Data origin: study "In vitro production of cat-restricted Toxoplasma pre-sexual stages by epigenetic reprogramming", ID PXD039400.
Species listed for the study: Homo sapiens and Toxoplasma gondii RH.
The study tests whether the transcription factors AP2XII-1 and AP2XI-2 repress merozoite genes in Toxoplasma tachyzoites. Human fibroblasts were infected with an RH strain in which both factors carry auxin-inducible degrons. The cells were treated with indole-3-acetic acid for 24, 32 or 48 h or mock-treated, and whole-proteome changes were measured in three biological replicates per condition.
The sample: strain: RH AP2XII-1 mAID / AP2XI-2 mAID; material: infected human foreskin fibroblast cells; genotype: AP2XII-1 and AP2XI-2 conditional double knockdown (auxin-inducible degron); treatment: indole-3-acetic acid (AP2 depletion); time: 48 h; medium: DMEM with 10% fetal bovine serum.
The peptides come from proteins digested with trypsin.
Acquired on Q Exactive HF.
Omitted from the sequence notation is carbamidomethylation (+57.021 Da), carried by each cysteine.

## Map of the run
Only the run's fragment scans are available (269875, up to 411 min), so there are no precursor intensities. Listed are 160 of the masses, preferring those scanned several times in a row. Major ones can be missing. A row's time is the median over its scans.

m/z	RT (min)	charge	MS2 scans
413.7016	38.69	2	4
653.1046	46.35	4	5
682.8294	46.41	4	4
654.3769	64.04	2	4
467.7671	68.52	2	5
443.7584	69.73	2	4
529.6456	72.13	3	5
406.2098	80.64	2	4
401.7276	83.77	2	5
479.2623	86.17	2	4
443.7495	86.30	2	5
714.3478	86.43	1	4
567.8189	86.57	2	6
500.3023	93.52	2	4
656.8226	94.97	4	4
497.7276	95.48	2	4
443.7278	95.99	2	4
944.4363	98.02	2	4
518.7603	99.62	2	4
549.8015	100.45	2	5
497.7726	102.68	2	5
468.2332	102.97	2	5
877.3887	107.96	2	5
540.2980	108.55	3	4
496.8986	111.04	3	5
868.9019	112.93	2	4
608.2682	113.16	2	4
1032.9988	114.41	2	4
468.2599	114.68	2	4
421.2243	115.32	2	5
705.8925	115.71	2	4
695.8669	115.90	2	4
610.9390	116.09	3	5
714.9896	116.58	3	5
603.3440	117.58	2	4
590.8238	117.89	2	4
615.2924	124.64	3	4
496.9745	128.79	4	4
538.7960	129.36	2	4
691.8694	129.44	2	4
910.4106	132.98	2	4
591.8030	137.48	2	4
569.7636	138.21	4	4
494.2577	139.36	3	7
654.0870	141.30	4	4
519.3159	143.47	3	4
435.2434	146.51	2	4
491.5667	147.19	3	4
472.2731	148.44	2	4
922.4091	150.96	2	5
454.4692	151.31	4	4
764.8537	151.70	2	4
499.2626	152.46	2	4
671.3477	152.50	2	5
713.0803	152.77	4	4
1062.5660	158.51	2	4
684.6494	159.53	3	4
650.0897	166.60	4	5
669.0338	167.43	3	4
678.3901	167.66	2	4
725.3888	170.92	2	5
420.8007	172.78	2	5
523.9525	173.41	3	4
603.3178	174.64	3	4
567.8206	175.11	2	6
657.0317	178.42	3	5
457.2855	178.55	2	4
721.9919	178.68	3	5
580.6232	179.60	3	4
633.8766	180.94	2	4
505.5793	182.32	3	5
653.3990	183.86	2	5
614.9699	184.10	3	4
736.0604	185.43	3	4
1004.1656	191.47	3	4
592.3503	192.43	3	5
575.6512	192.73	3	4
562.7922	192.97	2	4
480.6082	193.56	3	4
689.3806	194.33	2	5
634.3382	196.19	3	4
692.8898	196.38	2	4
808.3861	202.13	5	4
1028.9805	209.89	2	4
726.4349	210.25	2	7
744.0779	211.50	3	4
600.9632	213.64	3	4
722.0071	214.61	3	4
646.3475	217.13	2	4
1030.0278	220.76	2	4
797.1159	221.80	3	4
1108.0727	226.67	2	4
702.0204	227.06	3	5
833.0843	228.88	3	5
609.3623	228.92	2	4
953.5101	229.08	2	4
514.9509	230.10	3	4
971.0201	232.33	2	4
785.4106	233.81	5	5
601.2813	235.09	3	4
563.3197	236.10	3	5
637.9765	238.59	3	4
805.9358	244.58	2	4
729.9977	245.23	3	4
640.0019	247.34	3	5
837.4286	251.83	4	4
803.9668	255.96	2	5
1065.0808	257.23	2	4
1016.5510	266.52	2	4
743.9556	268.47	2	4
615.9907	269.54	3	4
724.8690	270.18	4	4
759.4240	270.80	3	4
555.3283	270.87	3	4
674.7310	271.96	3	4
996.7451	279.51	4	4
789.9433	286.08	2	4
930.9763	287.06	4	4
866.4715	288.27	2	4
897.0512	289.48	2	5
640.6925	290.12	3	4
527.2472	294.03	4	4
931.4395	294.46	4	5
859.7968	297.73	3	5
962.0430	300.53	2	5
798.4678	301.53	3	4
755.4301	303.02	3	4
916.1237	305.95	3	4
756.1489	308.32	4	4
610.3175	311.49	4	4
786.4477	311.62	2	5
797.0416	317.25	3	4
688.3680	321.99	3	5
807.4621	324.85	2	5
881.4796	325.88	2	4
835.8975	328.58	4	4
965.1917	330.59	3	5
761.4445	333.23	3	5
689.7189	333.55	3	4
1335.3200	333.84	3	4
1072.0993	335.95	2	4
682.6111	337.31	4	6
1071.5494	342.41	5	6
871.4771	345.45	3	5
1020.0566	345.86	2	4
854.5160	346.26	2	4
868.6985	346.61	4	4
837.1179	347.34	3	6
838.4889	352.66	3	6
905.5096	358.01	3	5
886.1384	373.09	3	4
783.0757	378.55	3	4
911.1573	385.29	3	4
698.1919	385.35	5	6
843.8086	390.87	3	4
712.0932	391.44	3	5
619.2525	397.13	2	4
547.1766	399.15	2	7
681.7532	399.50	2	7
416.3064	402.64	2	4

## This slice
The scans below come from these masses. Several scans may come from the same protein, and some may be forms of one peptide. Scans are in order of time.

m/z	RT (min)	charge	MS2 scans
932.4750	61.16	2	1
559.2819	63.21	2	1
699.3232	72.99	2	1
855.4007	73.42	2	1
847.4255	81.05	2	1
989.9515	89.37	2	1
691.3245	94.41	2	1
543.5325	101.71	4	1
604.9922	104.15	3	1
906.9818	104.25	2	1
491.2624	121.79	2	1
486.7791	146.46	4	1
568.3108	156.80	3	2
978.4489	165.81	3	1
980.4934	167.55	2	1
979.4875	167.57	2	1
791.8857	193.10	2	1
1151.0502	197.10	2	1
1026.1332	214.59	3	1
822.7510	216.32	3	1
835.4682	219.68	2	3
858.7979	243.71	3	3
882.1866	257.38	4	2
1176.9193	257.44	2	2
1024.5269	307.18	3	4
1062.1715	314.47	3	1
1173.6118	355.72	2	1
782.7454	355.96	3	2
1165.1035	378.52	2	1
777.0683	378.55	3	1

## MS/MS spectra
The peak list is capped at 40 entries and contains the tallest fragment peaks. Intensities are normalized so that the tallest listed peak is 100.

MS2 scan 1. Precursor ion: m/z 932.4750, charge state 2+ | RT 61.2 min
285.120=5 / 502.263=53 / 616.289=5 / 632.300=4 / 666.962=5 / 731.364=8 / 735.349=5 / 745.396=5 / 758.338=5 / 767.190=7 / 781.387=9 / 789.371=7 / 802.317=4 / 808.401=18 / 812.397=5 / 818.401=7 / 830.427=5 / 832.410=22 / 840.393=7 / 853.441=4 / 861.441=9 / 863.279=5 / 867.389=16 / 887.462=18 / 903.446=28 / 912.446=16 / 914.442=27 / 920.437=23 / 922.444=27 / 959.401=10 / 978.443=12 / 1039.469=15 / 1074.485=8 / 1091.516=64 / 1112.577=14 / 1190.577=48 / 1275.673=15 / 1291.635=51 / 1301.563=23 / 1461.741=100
Peptide call: GSSAVGLTVCVSKDPETR at M+1 (0.90)
Explained peaks: 502.26 is y4; 745.40 is y6; 832.41 is y7; 1091.52 is y9; 1190.58 is y10; 1291.64 is y11; 1461.74 is y13; 731.36 is y13++; 903.45 is y17++; 1074.49 is y9-NH3; 285.12 is b4-H2O; 914.44 is b10-H2O

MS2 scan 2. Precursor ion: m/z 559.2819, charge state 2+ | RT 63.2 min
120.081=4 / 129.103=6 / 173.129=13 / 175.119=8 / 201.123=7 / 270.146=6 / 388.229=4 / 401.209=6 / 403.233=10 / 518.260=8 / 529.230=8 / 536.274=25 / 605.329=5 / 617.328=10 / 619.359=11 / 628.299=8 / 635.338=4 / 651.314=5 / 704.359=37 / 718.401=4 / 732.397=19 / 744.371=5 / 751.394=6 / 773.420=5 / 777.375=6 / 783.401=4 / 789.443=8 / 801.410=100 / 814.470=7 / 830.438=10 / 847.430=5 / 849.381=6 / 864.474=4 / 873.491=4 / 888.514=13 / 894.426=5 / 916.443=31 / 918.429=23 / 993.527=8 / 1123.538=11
Peptide call: SLDPSVDLDR at M+1 (0.99)
Explained peaks: 175.12 is y1; 403.23 is y3; 518.26 is y4; 617.33 is y5; 704.36 is y6; 801.41 is y7; 401.21 is y7++; 916.44 is y8; 201.12 is b2; 783.40 is y7-H2O; 173.13 is a2

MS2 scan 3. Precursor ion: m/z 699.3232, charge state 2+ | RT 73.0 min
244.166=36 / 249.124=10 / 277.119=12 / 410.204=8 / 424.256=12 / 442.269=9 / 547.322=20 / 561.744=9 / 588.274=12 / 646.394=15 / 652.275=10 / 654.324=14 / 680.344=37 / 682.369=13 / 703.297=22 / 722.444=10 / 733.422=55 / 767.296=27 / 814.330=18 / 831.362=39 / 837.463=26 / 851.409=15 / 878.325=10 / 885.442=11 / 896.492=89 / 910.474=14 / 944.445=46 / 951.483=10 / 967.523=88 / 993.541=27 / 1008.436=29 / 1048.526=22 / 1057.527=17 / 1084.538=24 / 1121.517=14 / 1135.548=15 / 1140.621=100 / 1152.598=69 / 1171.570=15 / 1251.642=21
Peptide call: EFLLQDSDM(ox)QR (0.90)
Explained peaks: 652.28 is y5; 767.30 is y6; 1008.44 is y8; 1121.52 is y9; 277.12 is b2; 588.27 is y5-CH4SO; 703.30 is y6-CH4SO; 831.36 is y7-CH4SO; 878.33 is y7-NH3; 944.45 is y8-CH4SO; 1057.53 is y9-CH4SO; 249.12 is a2
Probable second peptide in the scan: ELGQAYSVGLTTR, 2+, precursor 697.87. Ions: 547.32 is y5; 733.42 is y7; 967.52 is y9; 1152.60 is y11

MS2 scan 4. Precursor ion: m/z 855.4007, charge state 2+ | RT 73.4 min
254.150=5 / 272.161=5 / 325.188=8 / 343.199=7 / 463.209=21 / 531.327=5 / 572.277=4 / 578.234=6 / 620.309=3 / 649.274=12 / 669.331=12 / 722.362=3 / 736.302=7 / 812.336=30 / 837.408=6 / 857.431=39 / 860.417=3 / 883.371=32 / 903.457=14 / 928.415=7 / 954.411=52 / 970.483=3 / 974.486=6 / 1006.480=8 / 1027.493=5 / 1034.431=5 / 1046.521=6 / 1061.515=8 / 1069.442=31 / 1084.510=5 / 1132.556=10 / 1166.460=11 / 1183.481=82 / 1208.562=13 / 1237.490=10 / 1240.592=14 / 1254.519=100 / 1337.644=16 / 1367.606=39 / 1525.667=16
Peptide call: AISALANDAAYADAGCR (0.99)
Explained peaks: 463.21 is y4; 578.23 is y5; 649.27 is y6; 812.34 is y7; 883.37 is y8; 954.41 is y9; 1069.44 is y10; 1183.48 is y11; 1254.52 is y12; 1367.61 is y13; 1525.67 is y15; 272.16 is b3; 343.20 is b4; 1061.52 is b11; 1132.56 is b12; 1166.46 is y11-NH3; 1237.49 is y12-NH3; 254.15 is b3-H2O; 325.19 is b4-H2O

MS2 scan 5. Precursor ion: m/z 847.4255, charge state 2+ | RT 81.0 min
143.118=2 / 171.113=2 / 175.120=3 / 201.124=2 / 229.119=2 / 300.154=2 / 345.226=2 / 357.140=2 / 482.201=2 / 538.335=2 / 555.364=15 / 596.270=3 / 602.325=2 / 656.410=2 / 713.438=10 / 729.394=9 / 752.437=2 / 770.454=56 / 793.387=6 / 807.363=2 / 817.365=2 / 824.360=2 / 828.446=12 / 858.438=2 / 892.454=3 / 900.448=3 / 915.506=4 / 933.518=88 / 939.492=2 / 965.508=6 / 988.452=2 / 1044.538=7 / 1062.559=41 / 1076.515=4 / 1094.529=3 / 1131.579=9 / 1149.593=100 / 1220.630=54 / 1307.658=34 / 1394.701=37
Peptide call: GLESSASEYGGTPLAVR (0.99)
Explained peaks: 175.12 is y1; 345.23 is y3; 555.36 is y5; 656.41 is y6; 713.44 is y7; 770.45 is y8; 933.52 is y9; 1062.56 is y10; 1149.59 is y11; 1220.63 is y12; 1307.66 is y13; 1394.70 is y14; 171.11 is b2; 300.15 is b3; 538.34 is y5-NH3; 752.44 is y8-H2O; 915.51 is y9-H2O; 1131.58 is y11-H2O; 143.12 is a2

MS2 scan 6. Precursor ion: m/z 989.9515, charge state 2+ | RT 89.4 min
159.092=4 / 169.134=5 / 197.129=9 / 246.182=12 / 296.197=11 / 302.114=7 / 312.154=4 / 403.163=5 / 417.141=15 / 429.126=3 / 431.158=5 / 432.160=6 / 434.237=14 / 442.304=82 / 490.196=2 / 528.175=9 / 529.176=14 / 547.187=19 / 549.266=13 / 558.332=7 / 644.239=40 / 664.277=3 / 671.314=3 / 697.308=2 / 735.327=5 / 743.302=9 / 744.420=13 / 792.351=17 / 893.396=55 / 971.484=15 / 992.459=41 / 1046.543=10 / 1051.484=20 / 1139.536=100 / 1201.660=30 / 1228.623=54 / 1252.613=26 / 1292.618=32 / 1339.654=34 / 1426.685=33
Peptide call: ATYGCSSLFVTGADDGTTR (0.99)
Explained peaks: 434.24 is y4; 549.27 is y5; 735.33 is y7; 792.35 is y8; 893.40 is y9; 992.46 is y10; 1139.54 is y11; 1252.61 is y12; 1339.65 is y13; 1426.69 is y14

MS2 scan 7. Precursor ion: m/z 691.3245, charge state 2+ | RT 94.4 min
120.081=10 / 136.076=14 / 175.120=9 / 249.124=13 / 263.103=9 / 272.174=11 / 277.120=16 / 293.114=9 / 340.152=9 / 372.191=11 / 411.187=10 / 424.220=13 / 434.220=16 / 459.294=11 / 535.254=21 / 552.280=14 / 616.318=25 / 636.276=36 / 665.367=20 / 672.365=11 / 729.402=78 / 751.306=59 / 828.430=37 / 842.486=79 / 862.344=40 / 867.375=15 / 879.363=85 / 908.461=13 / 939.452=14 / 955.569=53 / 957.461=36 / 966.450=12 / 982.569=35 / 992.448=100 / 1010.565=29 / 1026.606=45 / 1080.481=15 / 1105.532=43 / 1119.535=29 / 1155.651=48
Against scan 3, the neutral mass is about 16.00 Da lighter. Recurring here: that scan's b2. Moved by the same mass: that scan's y5 to 636.28, y6 to 751.31, y8 to 992.45, y9 to 1105.53.
Peptide call: EFLLQDSDMQR (0.99)
Explained peaks: 175.12 is y1; 434.22 is y3; 636.28 is y5; 751.31 is y6; 879.36 is y7; 992.45 is y8; 1105.53 is y9; 277.12 is b2; 862.34 is y7-NH3; 372.19 is b3-H2O; 249.12 is a2; 120.08 is imm(F)
Probable second peptide in the scan: FDYEYIQNYK, 2+, precursor 691.82. Ions: 263.10 is b2; 424.22 is y3; 552.28 is y4; 665.37 is y5; 828.43 is y6

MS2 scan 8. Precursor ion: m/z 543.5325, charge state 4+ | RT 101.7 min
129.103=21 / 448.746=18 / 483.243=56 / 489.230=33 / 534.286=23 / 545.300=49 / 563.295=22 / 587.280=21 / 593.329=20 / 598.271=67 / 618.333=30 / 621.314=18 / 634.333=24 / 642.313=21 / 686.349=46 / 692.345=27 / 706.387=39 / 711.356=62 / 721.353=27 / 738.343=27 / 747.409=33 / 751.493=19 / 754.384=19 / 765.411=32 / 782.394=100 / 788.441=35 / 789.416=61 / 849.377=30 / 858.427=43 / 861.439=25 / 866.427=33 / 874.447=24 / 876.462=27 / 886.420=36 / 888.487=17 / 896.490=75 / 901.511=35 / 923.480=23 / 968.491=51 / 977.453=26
Peptide call: KYEHQYQILSVALDGHGGR (0.90)
Explained peaks: 483.24 is y5; 598.27 is y6; 711.36 is y7; 782.39 is y8; 968.49 is y10; 977.45 is b7; 489.23 is b7++

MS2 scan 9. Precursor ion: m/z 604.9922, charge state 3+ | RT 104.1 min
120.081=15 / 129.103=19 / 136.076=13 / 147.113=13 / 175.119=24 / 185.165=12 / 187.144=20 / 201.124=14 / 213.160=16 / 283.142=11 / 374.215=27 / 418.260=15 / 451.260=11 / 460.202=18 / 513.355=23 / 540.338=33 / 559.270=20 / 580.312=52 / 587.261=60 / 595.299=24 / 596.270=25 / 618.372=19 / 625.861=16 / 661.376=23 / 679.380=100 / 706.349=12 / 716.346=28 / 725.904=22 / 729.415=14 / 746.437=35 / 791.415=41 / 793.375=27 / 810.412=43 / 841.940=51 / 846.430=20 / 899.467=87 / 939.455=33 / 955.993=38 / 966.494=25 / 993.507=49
Peptide call: SILHEVMEQQTVTVAK (0.99)
Explained peaks: 147.11 is y1; 418.26 is y4; 618.37 is y6; 746.44 is y7; 201.12 is b2; 451.26 is b4; 580.31 is b5; 679.38 is b6; 810.41 is b7; 939.46 is b8; 129.10 is y1-H2O; 729.42 is y7-NH3; 559.27 is y10-NH3++; 661.38 is b6-H2O

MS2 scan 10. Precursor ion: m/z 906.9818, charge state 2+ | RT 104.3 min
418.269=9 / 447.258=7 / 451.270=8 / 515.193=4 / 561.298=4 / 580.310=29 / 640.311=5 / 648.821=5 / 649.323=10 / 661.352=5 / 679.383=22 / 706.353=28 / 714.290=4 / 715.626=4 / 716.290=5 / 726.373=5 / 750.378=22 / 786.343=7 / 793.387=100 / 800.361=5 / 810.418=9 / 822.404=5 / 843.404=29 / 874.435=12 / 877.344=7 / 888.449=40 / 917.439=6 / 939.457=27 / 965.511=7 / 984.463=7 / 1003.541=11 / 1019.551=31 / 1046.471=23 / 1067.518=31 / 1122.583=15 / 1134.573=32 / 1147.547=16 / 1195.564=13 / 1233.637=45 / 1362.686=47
Same neutral mass as scan 9, in a different charge state and at about the same time. Recurring here: that scan's b4, b5, b6, b7, b8 and y4.
Peptide call: SILHEVMEQQTVTVAK (0.99)
Explained peaks: 418.27 is y4; 1003.54 is y9; 1134.57 is y10; 1233.64 is y11; 1362.69 is y12; 750.38 is y13++; 451.27 is b4; 580.31 is b5; 679.38 is b6; 810.42 is b7; 939.46 is b8; 1067.52 is b9; 1195.56 is b10; 648.82 is b11++; 640.31 is b11-NH3++

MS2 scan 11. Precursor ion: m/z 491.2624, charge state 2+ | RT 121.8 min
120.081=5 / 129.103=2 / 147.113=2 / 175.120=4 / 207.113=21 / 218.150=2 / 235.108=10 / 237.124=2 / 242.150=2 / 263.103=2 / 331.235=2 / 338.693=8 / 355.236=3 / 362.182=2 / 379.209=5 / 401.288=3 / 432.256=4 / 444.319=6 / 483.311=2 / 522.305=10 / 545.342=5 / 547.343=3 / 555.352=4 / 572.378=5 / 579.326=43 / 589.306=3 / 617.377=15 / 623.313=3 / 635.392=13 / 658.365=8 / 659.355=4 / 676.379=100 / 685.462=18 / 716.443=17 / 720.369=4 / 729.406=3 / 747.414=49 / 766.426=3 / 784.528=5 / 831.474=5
Peptide call: SFAPSLFGR (0.99)
Explained peaks: 175.12 is y1; 379.21 is y3; 579.33 is y5; 676.38 is y6; 338.69 is y6++; 747.41 is y7; 235.11 is b2; 362.18 is y3-NH3; 658.37 is y6-H2O; 659.36 is y6-NH3; 729.41 is y7-H2O; 207.11 is a2; 120.08 is imm(F)

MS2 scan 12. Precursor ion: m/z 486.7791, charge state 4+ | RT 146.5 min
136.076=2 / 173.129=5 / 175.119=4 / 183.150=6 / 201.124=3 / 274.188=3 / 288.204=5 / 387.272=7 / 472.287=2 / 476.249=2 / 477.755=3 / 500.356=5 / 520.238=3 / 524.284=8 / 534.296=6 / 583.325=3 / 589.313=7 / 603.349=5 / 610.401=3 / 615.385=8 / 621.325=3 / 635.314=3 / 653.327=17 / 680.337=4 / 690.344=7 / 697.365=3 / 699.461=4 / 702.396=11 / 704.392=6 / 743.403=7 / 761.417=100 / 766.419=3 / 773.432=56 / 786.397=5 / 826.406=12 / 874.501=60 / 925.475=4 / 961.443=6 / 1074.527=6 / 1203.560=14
Peptide call: IKEISQRPDVYDLLVR (0.90)
Explained peaks: 175.12 is y1; 274.19 is y2; 387.27 is y3; 500.36 is y4; 615.39 is y5; 534.30 is b9++; 761.42 is y6-NH3; 136.08 is imm(Y)

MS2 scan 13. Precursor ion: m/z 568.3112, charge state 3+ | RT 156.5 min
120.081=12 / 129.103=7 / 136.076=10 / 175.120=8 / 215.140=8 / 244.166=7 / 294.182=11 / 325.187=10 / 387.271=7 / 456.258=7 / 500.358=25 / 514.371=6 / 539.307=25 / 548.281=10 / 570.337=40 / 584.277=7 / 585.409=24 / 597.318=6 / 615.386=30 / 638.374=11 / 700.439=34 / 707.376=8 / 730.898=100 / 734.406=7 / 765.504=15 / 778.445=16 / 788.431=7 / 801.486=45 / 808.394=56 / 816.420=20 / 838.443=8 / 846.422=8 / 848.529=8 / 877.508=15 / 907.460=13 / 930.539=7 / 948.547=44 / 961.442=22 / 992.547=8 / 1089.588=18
Against scan 12, this peptide measures about 241.18 Da lighter. The peaks in common include that scan's y1, y3, y4 and y5.
Peptide call: EISQRPDVYDLLVR (0.99)
Explained peaks: 175.12 is y1; 387.27 is y3; 500.36 is y4; 615.39 is y5; 778.45 is y6; 877.51 is y7; 992.55 is y8; 1089.59 is y9; 730.90 is y12++; 808.39 is b7-H2O; 907.46 is b8-H2O; 215.14 is a2; 136.08 is imm(Y)
Probable second peptide in the scan: GEFTDALLLR, 2+, precursor 567.81. Ions: 514.37 is y4; 585.41 is y5; 700.44 is y6; 801.49 is y7

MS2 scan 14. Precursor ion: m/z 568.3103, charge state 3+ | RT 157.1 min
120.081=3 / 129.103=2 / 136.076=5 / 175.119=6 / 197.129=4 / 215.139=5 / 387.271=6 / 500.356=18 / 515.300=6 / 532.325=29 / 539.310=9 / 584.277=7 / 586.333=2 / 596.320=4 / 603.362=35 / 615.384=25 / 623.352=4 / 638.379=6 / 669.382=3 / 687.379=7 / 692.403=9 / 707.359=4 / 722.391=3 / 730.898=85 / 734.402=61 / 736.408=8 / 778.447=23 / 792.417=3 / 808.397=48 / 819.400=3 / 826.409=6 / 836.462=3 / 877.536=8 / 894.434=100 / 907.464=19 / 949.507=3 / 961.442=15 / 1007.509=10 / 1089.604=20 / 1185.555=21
The same precursor as scan 13. Shared peaks include that scan's y1, y3, y4, y5, y6, y9 and y12++.
Peptide call: EISQRPDVYDLLVR (0.99)
Explained peaks: 175.12 is y1; 387.27 is y3; 500.36 is y4; 615.38 is y5; 778.45 is y6; 1089.60 is y9; 623.35 is y10++; 687.38 is y11++; 730.90 is y12++; 826.41 is b7; 722.39 is y12-NH3++; 596.32 is b5-H2O; 808.40 is b7-H2O; 907.46 is b8-H2O; 1185.56 is b10-H2O; 215.14 is a2; 136.08 is imm(Y)
Probable second peptide in the scan: GAICMAPLFR, 2+, precursor 568.29. Ions: 532.33 is y4; 603.36 is y5; 734.40 is y6; 894.43 is y7

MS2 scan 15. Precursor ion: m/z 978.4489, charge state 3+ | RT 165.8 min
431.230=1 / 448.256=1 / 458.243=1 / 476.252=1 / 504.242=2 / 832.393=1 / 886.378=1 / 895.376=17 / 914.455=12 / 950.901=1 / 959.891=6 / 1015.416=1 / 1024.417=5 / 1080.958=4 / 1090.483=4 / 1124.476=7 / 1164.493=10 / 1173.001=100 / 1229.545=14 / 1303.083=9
Peptide call: GSALFLPSLEEPANAACDEEGRDAEER (0.90)
Explained peaks: 504.24 is y4; 832.39 is y7; 1090.48 is y9; 895.38 is y16++; 959.89 is y17++; 1024.42 is y18++; 1080.96 is y19++; 1124.48 is y20++; 1173.00 is y21++; 1229.55 is y22++; 1303.08 is y23++; 476.25 is b5; 886.38 is y16-H2O++; 950.90 is y17-H2O++; 1015.42 is y18-H2O++; 1164.49 is y21-NH3++; 458.24 is b5-H2O; 448.26 is a5

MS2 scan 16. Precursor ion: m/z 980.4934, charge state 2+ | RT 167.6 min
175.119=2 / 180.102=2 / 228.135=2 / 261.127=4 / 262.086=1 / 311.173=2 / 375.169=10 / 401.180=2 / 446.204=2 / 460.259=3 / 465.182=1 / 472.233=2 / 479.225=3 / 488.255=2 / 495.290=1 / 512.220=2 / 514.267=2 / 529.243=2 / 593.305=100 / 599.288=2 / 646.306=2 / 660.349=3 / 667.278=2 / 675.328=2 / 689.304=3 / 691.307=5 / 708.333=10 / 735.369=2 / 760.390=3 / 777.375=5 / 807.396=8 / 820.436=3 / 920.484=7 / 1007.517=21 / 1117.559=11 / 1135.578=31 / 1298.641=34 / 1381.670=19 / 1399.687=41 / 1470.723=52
Peptide call: LM(ox)NLATYQSLVDPYTGR at M+2 (0.99)
Explained peaks: 175.12 is y1; 593.31 is y5; 708.33 is y6; 807.40 is y7; 920.48 is y8; 1007.52 is y9; 1135.58 is y10; 1298.64 is y11; 1399.69 is y12; 1470.72 is y13; 261.13 is b2; 375.17 is b3; 488.26 is b4; 479.23 is y4-NH3; 691.31 is y6-NH3; 1117.56 is y10-H2O; 1381.67 is y12-H2O; 311.17 is b3-CH4SO; 495.29 is b5-CH4SO; 460.26 is a4; 228.14 is internal NL; 262.09 is internal M(ox)N; 446.20 is internal M(ox)NLA

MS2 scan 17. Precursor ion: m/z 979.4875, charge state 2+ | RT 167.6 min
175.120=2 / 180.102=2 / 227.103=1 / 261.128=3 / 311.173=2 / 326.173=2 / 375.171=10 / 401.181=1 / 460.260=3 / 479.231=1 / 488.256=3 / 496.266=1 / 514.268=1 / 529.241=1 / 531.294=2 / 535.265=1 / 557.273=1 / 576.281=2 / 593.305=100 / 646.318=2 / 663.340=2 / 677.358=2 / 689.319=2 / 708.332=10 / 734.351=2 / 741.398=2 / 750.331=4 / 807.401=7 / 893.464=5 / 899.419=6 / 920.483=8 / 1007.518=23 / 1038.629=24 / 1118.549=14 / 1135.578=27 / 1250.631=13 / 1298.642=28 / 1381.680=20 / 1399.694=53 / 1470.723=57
Peptide call: LM(ox)NLATYQSLVDPYTGR (0.99)
Explained peaks: 175.12 is y1; 593.31 is y5; 708.33 is y6; 807.40 is y7; 920.48 is y8; 1007.52 is y9; 1135.58 is y10; 1298.64 is y11; 1399.69 is y12; 1470.72 is y13; 261.13 is b2; 375.17 is b3; 488.26 is b4; 479.23 is y4-NH3; 576.28 is y5-NH3; 1118.55 is y10-NH3; 1381.68 is y12-H2O; 311.17 is b3-CH4SO; 460.26 is a4

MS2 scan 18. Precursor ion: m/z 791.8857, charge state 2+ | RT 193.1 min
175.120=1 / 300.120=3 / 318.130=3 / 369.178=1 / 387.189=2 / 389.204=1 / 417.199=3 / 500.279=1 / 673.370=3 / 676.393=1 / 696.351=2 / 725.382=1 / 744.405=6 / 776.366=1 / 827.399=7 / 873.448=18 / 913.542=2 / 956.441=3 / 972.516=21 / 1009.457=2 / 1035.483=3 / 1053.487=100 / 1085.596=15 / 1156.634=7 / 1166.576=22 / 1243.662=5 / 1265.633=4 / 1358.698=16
Peptide call: TSEVLPEMTMAAFR (0.99)
Explained peaks: 175.12 is y1; 696.35 is y6; 827.40 is y7; 956.44 is y8; 1053.49 is y9; 1166.58 is y10; 1265.63 is y11; 318.13 is b3; 417.20 is b4; 1035.48 is y9-H2O; 300.12 is b3-H2O; 389.20 is a4

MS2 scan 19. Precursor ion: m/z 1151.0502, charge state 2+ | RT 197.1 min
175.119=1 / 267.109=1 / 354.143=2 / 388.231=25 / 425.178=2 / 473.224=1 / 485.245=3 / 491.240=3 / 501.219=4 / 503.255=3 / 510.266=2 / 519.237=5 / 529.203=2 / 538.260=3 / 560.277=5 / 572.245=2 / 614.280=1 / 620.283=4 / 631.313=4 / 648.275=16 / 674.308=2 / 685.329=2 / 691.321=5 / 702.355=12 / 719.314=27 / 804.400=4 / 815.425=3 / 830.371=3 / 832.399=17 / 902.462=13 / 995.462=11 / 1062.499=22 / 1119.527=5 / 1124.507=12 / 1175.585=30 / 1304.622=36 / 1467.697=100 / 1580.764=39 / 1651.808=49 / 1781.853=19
Peptide call: not identified

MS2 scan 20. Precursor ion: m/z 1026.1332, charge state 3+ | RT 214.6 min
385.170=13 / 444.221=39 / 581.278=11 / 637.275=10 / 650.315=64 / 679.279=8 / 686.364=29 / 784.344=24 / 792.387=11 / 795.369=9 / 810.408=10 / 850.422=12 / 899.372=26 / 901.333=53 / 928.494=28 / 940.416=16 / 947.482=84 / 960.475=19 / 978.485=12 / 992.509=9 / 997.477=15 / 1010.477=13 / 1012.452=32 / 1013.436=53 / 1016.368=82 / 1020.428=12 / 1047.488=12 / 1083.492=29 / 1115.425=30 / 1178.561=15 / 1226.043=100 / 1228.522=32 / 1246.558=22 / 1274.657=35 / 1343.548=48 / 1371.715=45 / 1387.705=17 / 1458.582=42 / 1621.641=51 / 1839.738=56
Peptide call: LQPGETPQSISVFAYDDLVDCCHPGDR (0.90)
Explained peaks: 444.22 is y4; 581.28 is y5; 901.33 is y7; 1016.37 is y8; 1115.43 is y9; 1228.52 is y10; 1343.55 is y11; 1458.58 is y12; 1621.64 is y13; 1839.74 is y15; 1013.44 is y17++; 1226.04 is y21++; 385.17 is internal PGET

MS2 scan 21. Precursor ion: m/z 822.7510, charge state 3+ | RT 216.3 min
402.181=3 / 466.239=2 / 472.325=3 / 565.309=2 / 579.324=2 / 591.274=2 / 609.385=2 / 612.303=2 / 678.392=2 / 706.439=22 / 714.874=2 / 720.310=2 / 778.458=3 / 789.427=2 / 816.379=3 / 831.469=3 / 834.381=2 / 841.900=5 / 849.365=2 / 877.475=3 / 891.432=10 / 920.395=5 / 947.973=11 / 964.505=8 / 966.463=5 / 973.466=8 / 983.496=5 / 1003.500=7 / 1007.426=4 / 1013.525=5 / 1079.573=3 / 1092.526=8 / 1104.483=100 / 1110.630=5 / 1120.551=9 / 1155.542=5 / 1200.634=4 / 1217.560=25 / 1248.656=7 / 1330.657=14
Peptide call: GILCQLVGGTHLLPSAEEEGETR (0.99)
Explained peaks: 591.27 is y5; 720.31 is y6; 849.37 is y7; 920.40 is y8; 1007.43 is y9; 1104.48 is y10; 1217.56 is y11; 1330.66 is y12; 841.90 is y16++; 891.43 is y17++; 947.97 is y18++; 1003.50 is y19-NH3++; 402.18 is internal LCQ

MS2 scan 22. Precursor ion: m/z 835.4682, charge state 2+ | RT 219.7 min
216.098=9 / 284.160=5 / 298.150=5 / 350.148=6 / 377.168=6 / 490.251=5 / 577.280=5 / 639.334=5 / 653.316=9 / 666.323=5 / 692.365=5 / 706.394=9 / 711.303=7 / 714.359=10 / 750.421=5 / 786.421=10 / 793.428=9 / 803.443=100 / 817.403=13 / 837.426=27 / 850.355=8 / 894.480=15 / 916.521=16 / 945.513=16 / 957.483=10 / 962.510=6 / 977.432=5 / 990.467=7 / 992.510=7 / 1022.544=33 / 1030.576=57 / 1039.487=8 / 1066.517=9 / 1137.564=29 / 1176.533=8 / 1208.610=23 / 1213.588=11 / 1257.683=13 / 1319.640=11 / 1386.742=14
Peptide call: AVIENINLPPSLFSR (0.99)
Explained peaks: 706.39 is y6; 803.44 is y7; 916.52 is y8; 1030.58 is y9; 1257.68 is y11; 1386.74 is y12; 750.42 is y13++; 786.42 is y7-NH3

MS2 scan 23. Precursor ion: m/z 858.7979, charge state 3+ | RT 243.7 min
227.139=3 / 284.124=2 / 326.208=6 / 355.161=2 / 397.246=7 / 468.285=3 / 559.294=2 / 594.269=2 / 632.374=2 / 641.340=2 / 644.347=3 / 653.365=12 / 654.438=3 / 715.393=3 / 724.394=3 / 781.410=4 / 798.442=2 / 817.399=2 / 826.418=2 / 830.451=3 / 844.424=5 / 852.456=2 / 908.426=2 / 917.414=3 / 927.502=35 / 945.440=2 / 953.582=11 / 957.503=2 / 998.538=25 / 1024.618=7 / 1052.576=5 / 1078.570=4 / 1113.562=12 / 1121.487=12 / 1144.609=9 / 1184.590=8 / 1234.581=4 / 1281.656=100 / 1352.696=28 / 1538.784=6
Peptide call: (ac)-ALVAANAAGAALSVAPADAPSALAQNAR (0.99)
Explained peaks: 559.29 is y5; 830.45 is y8; 927.50 is y9; 998.54 is y10; 1113.56 is y11; 1184.59 is y12; 1281.66 is y13; 641.34 is y13++; 1352.70 is y14; 1538.78 is y16; 227.14 is b2; 326.21 is b3; 397.25 is b4; 468.29 is b5; 653.37 is b7; 724.39 is b8; 781.41 is b9; 852.46 is b10; 284.12 is internal PAD; 355.16 is internal APAD

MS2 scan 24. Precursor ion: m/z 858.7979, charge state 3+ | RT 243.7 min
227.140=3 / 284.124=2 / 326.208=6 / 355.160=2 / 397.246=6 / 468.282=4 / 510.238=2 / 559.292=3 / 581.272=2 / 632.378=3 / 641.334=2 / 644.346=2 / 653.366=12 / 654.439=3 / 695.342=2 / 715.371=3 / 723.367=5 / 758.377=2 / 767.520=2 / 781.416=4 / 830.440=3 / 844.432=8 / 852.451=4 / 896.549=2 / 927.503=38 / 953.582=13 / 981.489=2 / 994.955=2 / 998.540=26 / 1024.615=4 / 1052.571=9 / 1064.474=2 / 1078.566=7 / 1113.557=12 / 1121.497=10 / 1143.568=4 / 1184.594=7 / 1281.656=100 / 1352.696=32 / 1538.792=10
Same precursor as scan 23 and at about the same time. Shared peaks include scan 23's y9, y10, y11, y12, y13, y13++, y14 and y16.
Peptide call: (ac)-ALVAANAAGAALSVAPADAPSALAQNAR (0.99)
Explained peaks: 559.29 is y5; 830.44 is y8; 927.50 is y9; 998.54 is y10; 1113.56 is y11; 1184.59 is y12; 1281.66 is y13; 641.33 is y13++; 1352.70 is y14; 1538.79 is y16; 227.14 is b2; 326.21 is b3; 397.25 is b4; 468.28 is b5; 653.37 is b7; 781.42 is b9; 852.45 is b10; 284.12 is internal PAD; 355.16 is internal APAD

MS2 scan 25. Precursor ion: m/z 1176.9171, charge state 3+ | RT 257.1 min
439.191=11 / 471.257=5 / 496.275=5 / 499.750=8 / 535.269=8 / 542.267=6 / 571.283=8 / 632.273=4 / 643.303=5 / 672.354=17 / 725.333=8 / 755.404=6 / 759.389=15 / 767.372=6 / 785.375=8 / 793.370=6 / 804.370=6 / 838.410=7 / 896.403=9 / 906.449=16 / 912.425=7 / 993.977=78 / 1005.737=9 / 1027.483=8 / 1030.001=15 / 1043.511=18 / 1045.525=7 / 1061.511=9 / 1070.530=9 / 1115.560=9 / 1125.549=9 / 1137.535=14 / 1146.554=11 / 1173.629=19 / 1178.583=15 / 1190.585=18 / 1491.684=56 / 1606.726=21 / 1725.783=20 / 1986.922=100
Peptide call: LAGNADAATAAAAAISGAAPVALDGEDFHFSPEVEAK at M+3 (0.90)
Explained peaks: 672.35 is y6; 759.39 is y7; 906.45 is y8; 1043.51 is y9; 1190.59 is y10; 1491.68 is y13; 1606.73 is y14; 1986.92 is y18; 993.98 is y18++; 542.27 is b6; 785.38 is b9; 767.37 is b9-H2O; 838.41 is b10-H2O; 496.28 is internal PVALD

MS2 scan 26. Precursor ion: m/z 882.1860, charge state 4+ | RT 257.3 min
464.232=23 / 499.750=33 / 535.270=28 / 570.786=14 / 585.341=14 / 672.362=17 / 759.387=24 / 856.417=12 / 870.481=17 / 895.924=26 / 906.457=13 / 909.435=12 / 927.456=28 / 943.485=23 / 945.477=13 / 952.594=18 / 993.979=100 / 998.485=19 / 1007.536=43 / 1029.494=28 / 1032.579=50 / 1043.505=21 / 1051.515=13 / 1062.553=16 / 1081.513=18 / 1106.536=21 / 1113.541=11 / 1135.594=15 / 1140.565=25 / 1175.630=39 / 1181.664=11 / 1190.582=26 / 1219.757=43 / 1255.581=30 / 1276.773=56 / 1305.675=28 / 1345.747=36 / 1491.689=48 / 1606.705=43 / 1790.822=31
Peptide call: LAGNADAATAAAAAISGAAPVALDGEDFHFSPEVEAK (0.90)
Explained peaks: 672.36 is y6; 759.39 is y7; 906.46 is y8; 1043.51 is y9; 1190.58 is y10; 1491.69 is y13; 1606.71 is y14; 1790.82 is y16; 895.92 is y16++; 993.98 is y18++; 1029.49 is y19++; 856.42 is b10; 927.46 is b11; 998.49 is b12; 1140.57 is b14; 909.44 is b11-H2O; 1051.52 is b13-H2O

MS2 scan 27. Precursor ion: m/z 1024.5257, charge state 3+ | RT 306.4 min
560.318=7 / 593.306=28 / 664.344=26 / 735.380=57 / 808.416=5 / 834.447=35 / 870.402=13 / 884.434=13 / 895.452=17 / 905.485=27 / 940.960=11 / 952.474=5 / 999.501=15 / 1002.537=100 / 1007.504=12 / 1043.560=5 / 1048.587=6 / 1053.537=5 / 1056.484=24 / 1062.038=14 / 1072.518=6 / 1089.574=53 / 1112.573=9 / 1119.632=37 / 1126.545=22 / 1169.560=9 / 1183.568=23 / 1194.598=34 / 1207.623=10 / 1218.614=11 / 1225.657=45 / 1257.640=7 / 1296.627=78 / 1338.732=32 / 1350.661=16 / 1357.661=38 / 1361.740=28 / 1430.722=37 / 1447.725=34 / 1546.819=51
Peptide call: NIASAGVDRDILIYNVYGEISTW(diox)QTLK (0.35)
Explained peaks: 808.42 is y6; 895.45 is y7; 1194.60 is y10; 1357.66 is y11; 999.50 is b10; 1112.57 is b11; 1225.66 is b12; 1338.73 is b13; 1207.62 is b12-H2O

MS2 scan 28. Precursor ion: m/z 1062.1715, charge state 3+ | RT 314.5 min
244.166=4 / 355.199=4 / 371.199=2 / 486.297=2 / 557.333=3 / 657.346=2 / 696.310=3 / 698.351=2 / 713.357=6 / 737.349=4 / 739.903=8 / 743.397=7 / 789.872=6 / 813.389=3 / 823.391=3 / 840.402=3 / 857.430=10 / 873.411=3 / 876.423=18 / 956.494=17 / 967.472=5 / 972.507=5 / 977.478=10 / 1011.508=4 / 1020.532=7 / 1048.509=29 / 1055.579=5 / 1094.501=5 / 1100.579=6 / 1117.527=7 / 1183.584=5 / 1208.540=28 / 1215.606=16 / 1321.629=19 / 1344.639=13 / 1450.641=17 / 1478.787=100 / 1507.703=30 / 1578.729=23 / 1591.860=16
Peptide call: RVDVNEYTACLQEVYECVVNGEALEPK (0.99)
Explained peaks: 244.17 is y2; 486.30 is y4; 557.33 is y5; 743.40 is y7; 857.43 is y8; 956.49 is y9; 1055.58 is y10; 1215.61 is y11; 1344.64 is y12; 1507.70 is y13; 371.20 is b3; 713.36 is b6; 876.42 is b7; 977.48 is b8; 1048.51 is b9; 1208.54 is b10; 1321.63 is b11; 1578.73 is b13; 789.87 is b13++; 355.20 is y3-H2O; 840.40 is y8-NH3

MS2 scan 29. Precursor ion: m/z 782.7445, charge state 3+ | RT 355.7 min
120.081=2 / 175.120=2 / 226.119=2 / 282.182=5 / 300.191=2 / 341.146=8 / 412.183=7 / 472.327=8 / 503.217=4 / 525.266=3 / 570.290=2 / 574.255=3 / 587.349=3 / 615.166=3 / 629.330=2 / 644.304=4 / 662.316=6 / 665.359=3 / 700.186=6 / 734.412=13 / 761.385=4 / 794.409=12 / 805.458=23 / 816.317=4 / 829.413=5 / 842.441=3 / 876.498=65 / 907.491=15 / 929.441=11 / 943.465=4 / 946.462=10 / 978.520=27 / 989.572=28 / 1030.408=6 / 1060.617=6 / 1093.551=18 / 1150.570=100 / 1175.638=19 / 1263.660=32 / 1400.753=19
Peptide call: QLYDAAVNAPQDAIAAFDAILR (0.99)
Explained peaks: 175.12 is y1; 472.33 is y4; 587.35 is y5; 734.41 is y6; 805.46 is y7; 876.50 is y8; 989.57 is y9; 1060.62 is y10; 1175.64 is y11; 1400.75 is y13; 662.32 is b6; 761.39 is b7; 946.46 is b9; 503.22 is b4-NH3; 574.26 is b5-NH3; 644.30 is b6-H2O; 929.44 is b9-NH3; 226.12 is internal PQ; 341.15 is internal PQD; 412.18 is internal APQD; 525.27 is internal PQDAI; 120.08 is imm(F)
Probable second peptide in the scan: LSVIGDAIEEFLTR, 2+, precursor 781.93. Ions: 300.19 is b3; 665.36 is y5; 794.41 is y6; 907.49 is y7; 1093.55 is y9; 1150.57 is y10; 1263.66 is y11

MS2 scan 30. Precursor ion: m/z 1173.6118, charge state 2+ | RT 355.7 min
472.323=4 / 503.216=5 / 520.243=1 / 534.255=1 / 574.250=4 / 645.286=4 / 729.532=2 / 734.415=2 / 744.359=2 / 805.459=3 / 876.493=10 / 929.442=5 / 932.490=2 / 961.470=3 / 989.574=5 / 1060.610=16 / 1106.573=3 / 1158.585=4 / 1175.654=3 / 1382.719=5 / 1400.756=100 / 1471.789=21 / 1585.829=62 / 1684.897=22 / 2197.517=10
The same neutral mass as scan 29, at another charge and at about the same time. Recurring here: that scan's y4, y6, y7, y8, y9, y10, y11 and y13.
Peptide call: QLYDAAVNAPQDAIAAFDAILR (0.99)
Explained peaks: 472.32 is y4; 734.42 is y6; 805.46 is y7; 876.49 is y8; 989.57 is y9; 1060.61 is y10; 1175.65 is y11; 1400.76 is y13; 1471.79 is y14; 1585.83 is y15; 1684.90 is y16; 520.24 is b4; 1382.72 is y13-H2O; 503.22 is b4-NH3; 574.25 is b5-NH3; 645.29 is b6-NH3; 744.36 is b7-NH3; 929.44 is b9-NH3

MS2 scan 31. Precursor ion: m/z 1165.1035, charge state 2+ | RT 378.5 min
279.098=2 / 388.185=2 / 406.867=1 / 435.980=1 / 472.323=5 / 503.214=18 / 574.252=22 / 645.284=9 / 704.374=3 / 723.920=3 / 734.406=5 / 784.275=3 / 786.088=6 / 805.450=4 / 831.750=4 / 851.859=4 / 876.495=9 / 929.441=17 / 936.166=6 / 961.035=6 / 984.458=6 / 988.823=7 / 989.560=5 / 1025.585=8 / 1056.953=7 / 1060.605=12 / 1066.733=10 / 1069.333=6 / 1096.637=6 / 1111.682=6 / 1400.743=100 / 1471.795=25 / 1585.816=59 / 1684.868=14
Against scan 30, the neutral mass is about 17.02 Da lighter. Shared peaks include that scan's y6, y7, y8, y9, y10, y13, y14 and y15. Moved by the same mass: that scan's b4 to 503.21.
Peptide call: (pyro)-QLYDAAVNAPQDAIAAFDAILR (0.99)
Explained peaks: 472.32 is y4; 734.41 is y6; 805.45 is y7; 876.50 is y8; 989.56 is y9; 1060.61 is y10; 1400.74 is y13; 1471.80 is y14; 1585.82 is y15; 388.19 is b3; 503.21 is b4; 574.25 is b5; 645.28 is b6; 929.44 is b9; 279.10 is internal YD

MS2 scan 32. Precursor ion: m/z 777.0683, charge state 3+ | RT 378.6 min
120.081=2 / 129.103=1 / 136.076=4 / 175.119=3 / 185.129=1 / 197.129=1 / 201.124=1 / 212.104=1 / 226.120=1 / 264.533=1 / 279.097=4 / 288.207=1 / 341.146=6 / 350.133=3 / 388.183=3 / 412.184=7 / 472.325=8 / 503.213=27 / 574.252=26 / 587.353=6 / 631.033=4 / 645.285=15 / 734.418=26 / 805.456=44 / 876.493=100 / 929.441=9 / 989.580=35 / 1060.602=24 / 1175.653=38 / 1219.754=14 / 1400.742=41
The same neutral mass as scan 31, at another charge and at about the same time. The peaks in common include that scan's b9, y4, y6, y7, y8, y9, y10 and y13.
Peptide call: (pyro)-QLYDAAVNAPQDAIAAFDAILR (0.99)
Explained peaks: 175.12 is y1; 288.21 is y2; 472.33 is y4; 587.35 is y5; 734.42 is y6; 805.46 is y7; 876.49 is y8; 989.58 is y9; 1060.60 is y10; 1175.65 is y11; 1400.74 is y13; 388.18 is b3; 503.21 is b4; 574.25 is b5; 645.29 is b6; 929.44 is b9; 197.13 is a2; 185.13 is internal AI; 226.12 is internal PQ; 279.10 is internal YD; 341.15 is internal PQD; 350.13 is internal YDA; 412.18 is internal APQD; 120.08 is imm(F); 136.08 is imm(Y)

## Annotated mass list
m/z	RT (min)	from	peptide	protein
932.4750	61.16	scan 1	GSSAVGLTVCVSKDPETR at M+1	DNA helicase (A0A125YPL0)
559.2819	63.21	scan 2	SLDPSVDLDR at M+1	DNA helicase (A0A125YPL0)
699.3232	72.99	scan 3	EFLLQDSDM(ox)QR	DNA helicase (A0A125YPL0)
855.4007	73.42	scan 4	AISALANDAAYADAGCR	DNA helicase (A0A125YPL0)
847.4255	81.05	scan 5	GLESSASEYGGTPLAVR	DNA helicase (A0A125YPL0)
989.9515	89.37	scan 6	ATYGCSSLFVTGADDGTTR	U5 snRNP-specific protein (A0A7J6JYA4)
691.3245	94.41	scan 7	EFLLQDSDMQR	DNA helicase (A0A125YPL0)
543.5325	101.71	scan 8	KYEHQYQILSVALDGHGGR	U5 snRNP-specific protein (A0A7J6JYA4)
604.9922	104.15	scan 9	SILHEVMEQQTVTVAK	DNA helicase (A0A125YPL0)
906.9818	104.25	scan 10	SILHEVMEQQTVTVAK	DNA helicase (A0A125YPL0)
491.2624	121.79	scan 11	SFAPSLFGR	DNA helicase (A0A125YPL0)
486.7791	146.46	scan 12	IKEISQRPDVYDLLVR	DNA helicase (A0A125YPL0)
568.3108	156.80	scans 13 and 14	EISQRPDVYDLLVR	DNA helicase (A0A125YPL0)
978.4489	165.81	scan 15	GSALFLPSLEEPANAACDEEGRDAEER	DNA helicase (A0A125YPL0)
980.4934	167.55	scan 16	LM(ox)NLATYQSLVDPYTGR at M+2	DNA helicase (A0A125YPL0)
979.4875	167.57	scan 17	LM(ox)NLATYQSLVDPYTGR	DNA helicase (A0A125YPL0)
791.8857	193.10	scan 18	TSEVLPEMTMAAFR	DNA helicase (A0A125YPL0)
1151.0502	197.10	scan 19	unknown	-
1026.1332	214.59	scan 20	LQPGETPQSISVFAYDDLVDCCHPGDR	DNA helicase (A0A125YPL0)
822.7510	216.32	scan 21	GILCQLVGGTHLLPSAEEEGETR	DNA helicase (A0A125YPL0)
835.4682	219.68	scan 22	AVIENINLPPSLFSR	DNA helicase (A0A125YPL0)
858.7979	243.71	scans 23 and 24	(ac)-ALVAANAAGAALSVAPADAPSALAQNAR	U5 snRNP-specific protein (A0A7J6JYA4)
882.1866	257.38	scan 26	LAGNADAATAAAAAISGAAPVALDGEDFHFSPEVEAK	DNA helicase (A0A125YPL0)
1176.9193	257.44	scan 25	LAGNADAATAAAAAISGAAPVALDGEDFHFSPEVEAK at M+3	DNA helicase (A0A125YPL0)
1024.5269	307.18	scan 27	NIASAGVDRDILIYNVYGEISTW(diox)QTLK (only a guess)	U5 snRNP-specific protein (A0A7J6JYA4), if the peptide is right
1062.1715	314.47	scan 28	RVDVNEYTACLQEVYECVVNGEALEPK	DNA helicase (A0A125YPL0)
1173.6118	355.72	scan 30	QLYDAAVNAPQDAIAAFDAILR	DNA helicase (A0A125YPL0)
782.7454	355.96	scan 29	QLYDAAVNAPQDAIAAFDAILR	DNA helicase (A0A125YPL0)
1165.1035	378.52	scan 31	(pyro)-QLYDAAVNAPQDAIAAFDAILR	DNA helicase (A0A125YPL0)
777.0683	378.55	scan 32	(pyro)-QLYDAAVNAPQDAIAAFDAILR	DNA helicase (A0A125YPL0)

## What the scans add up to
- Scans 1, 2, 3, 4, 5, 7, 9, 10, 11, 12, 13, 14, 15, 16, 17, 18, 20, 21, 22, 25, 26, 28, 29, 30, 31 and 32: 18 peptides of DNA helicase (BN1205_070150, A0A125YPL0, Toxoplasma gondii). These scans cover residues 116-132, 147-157, 198-214, 257-278, 327-336, 347-360, 366-392, 427-453, 497-523, 526-587, 593-615, 662-679, 710-725, 754-768 and 899-915 of its 1014 residues.
- Scans 6, 8, 23 and 24: 3 peptides of U5 snRNP-specific protein (TGRH88_050380, A0A7J6JYA4, Toxoplasma gondii). These scans cover residues 2-29, 156-174 and 186-204 of its 367 residues. Scan 27 may belong here too.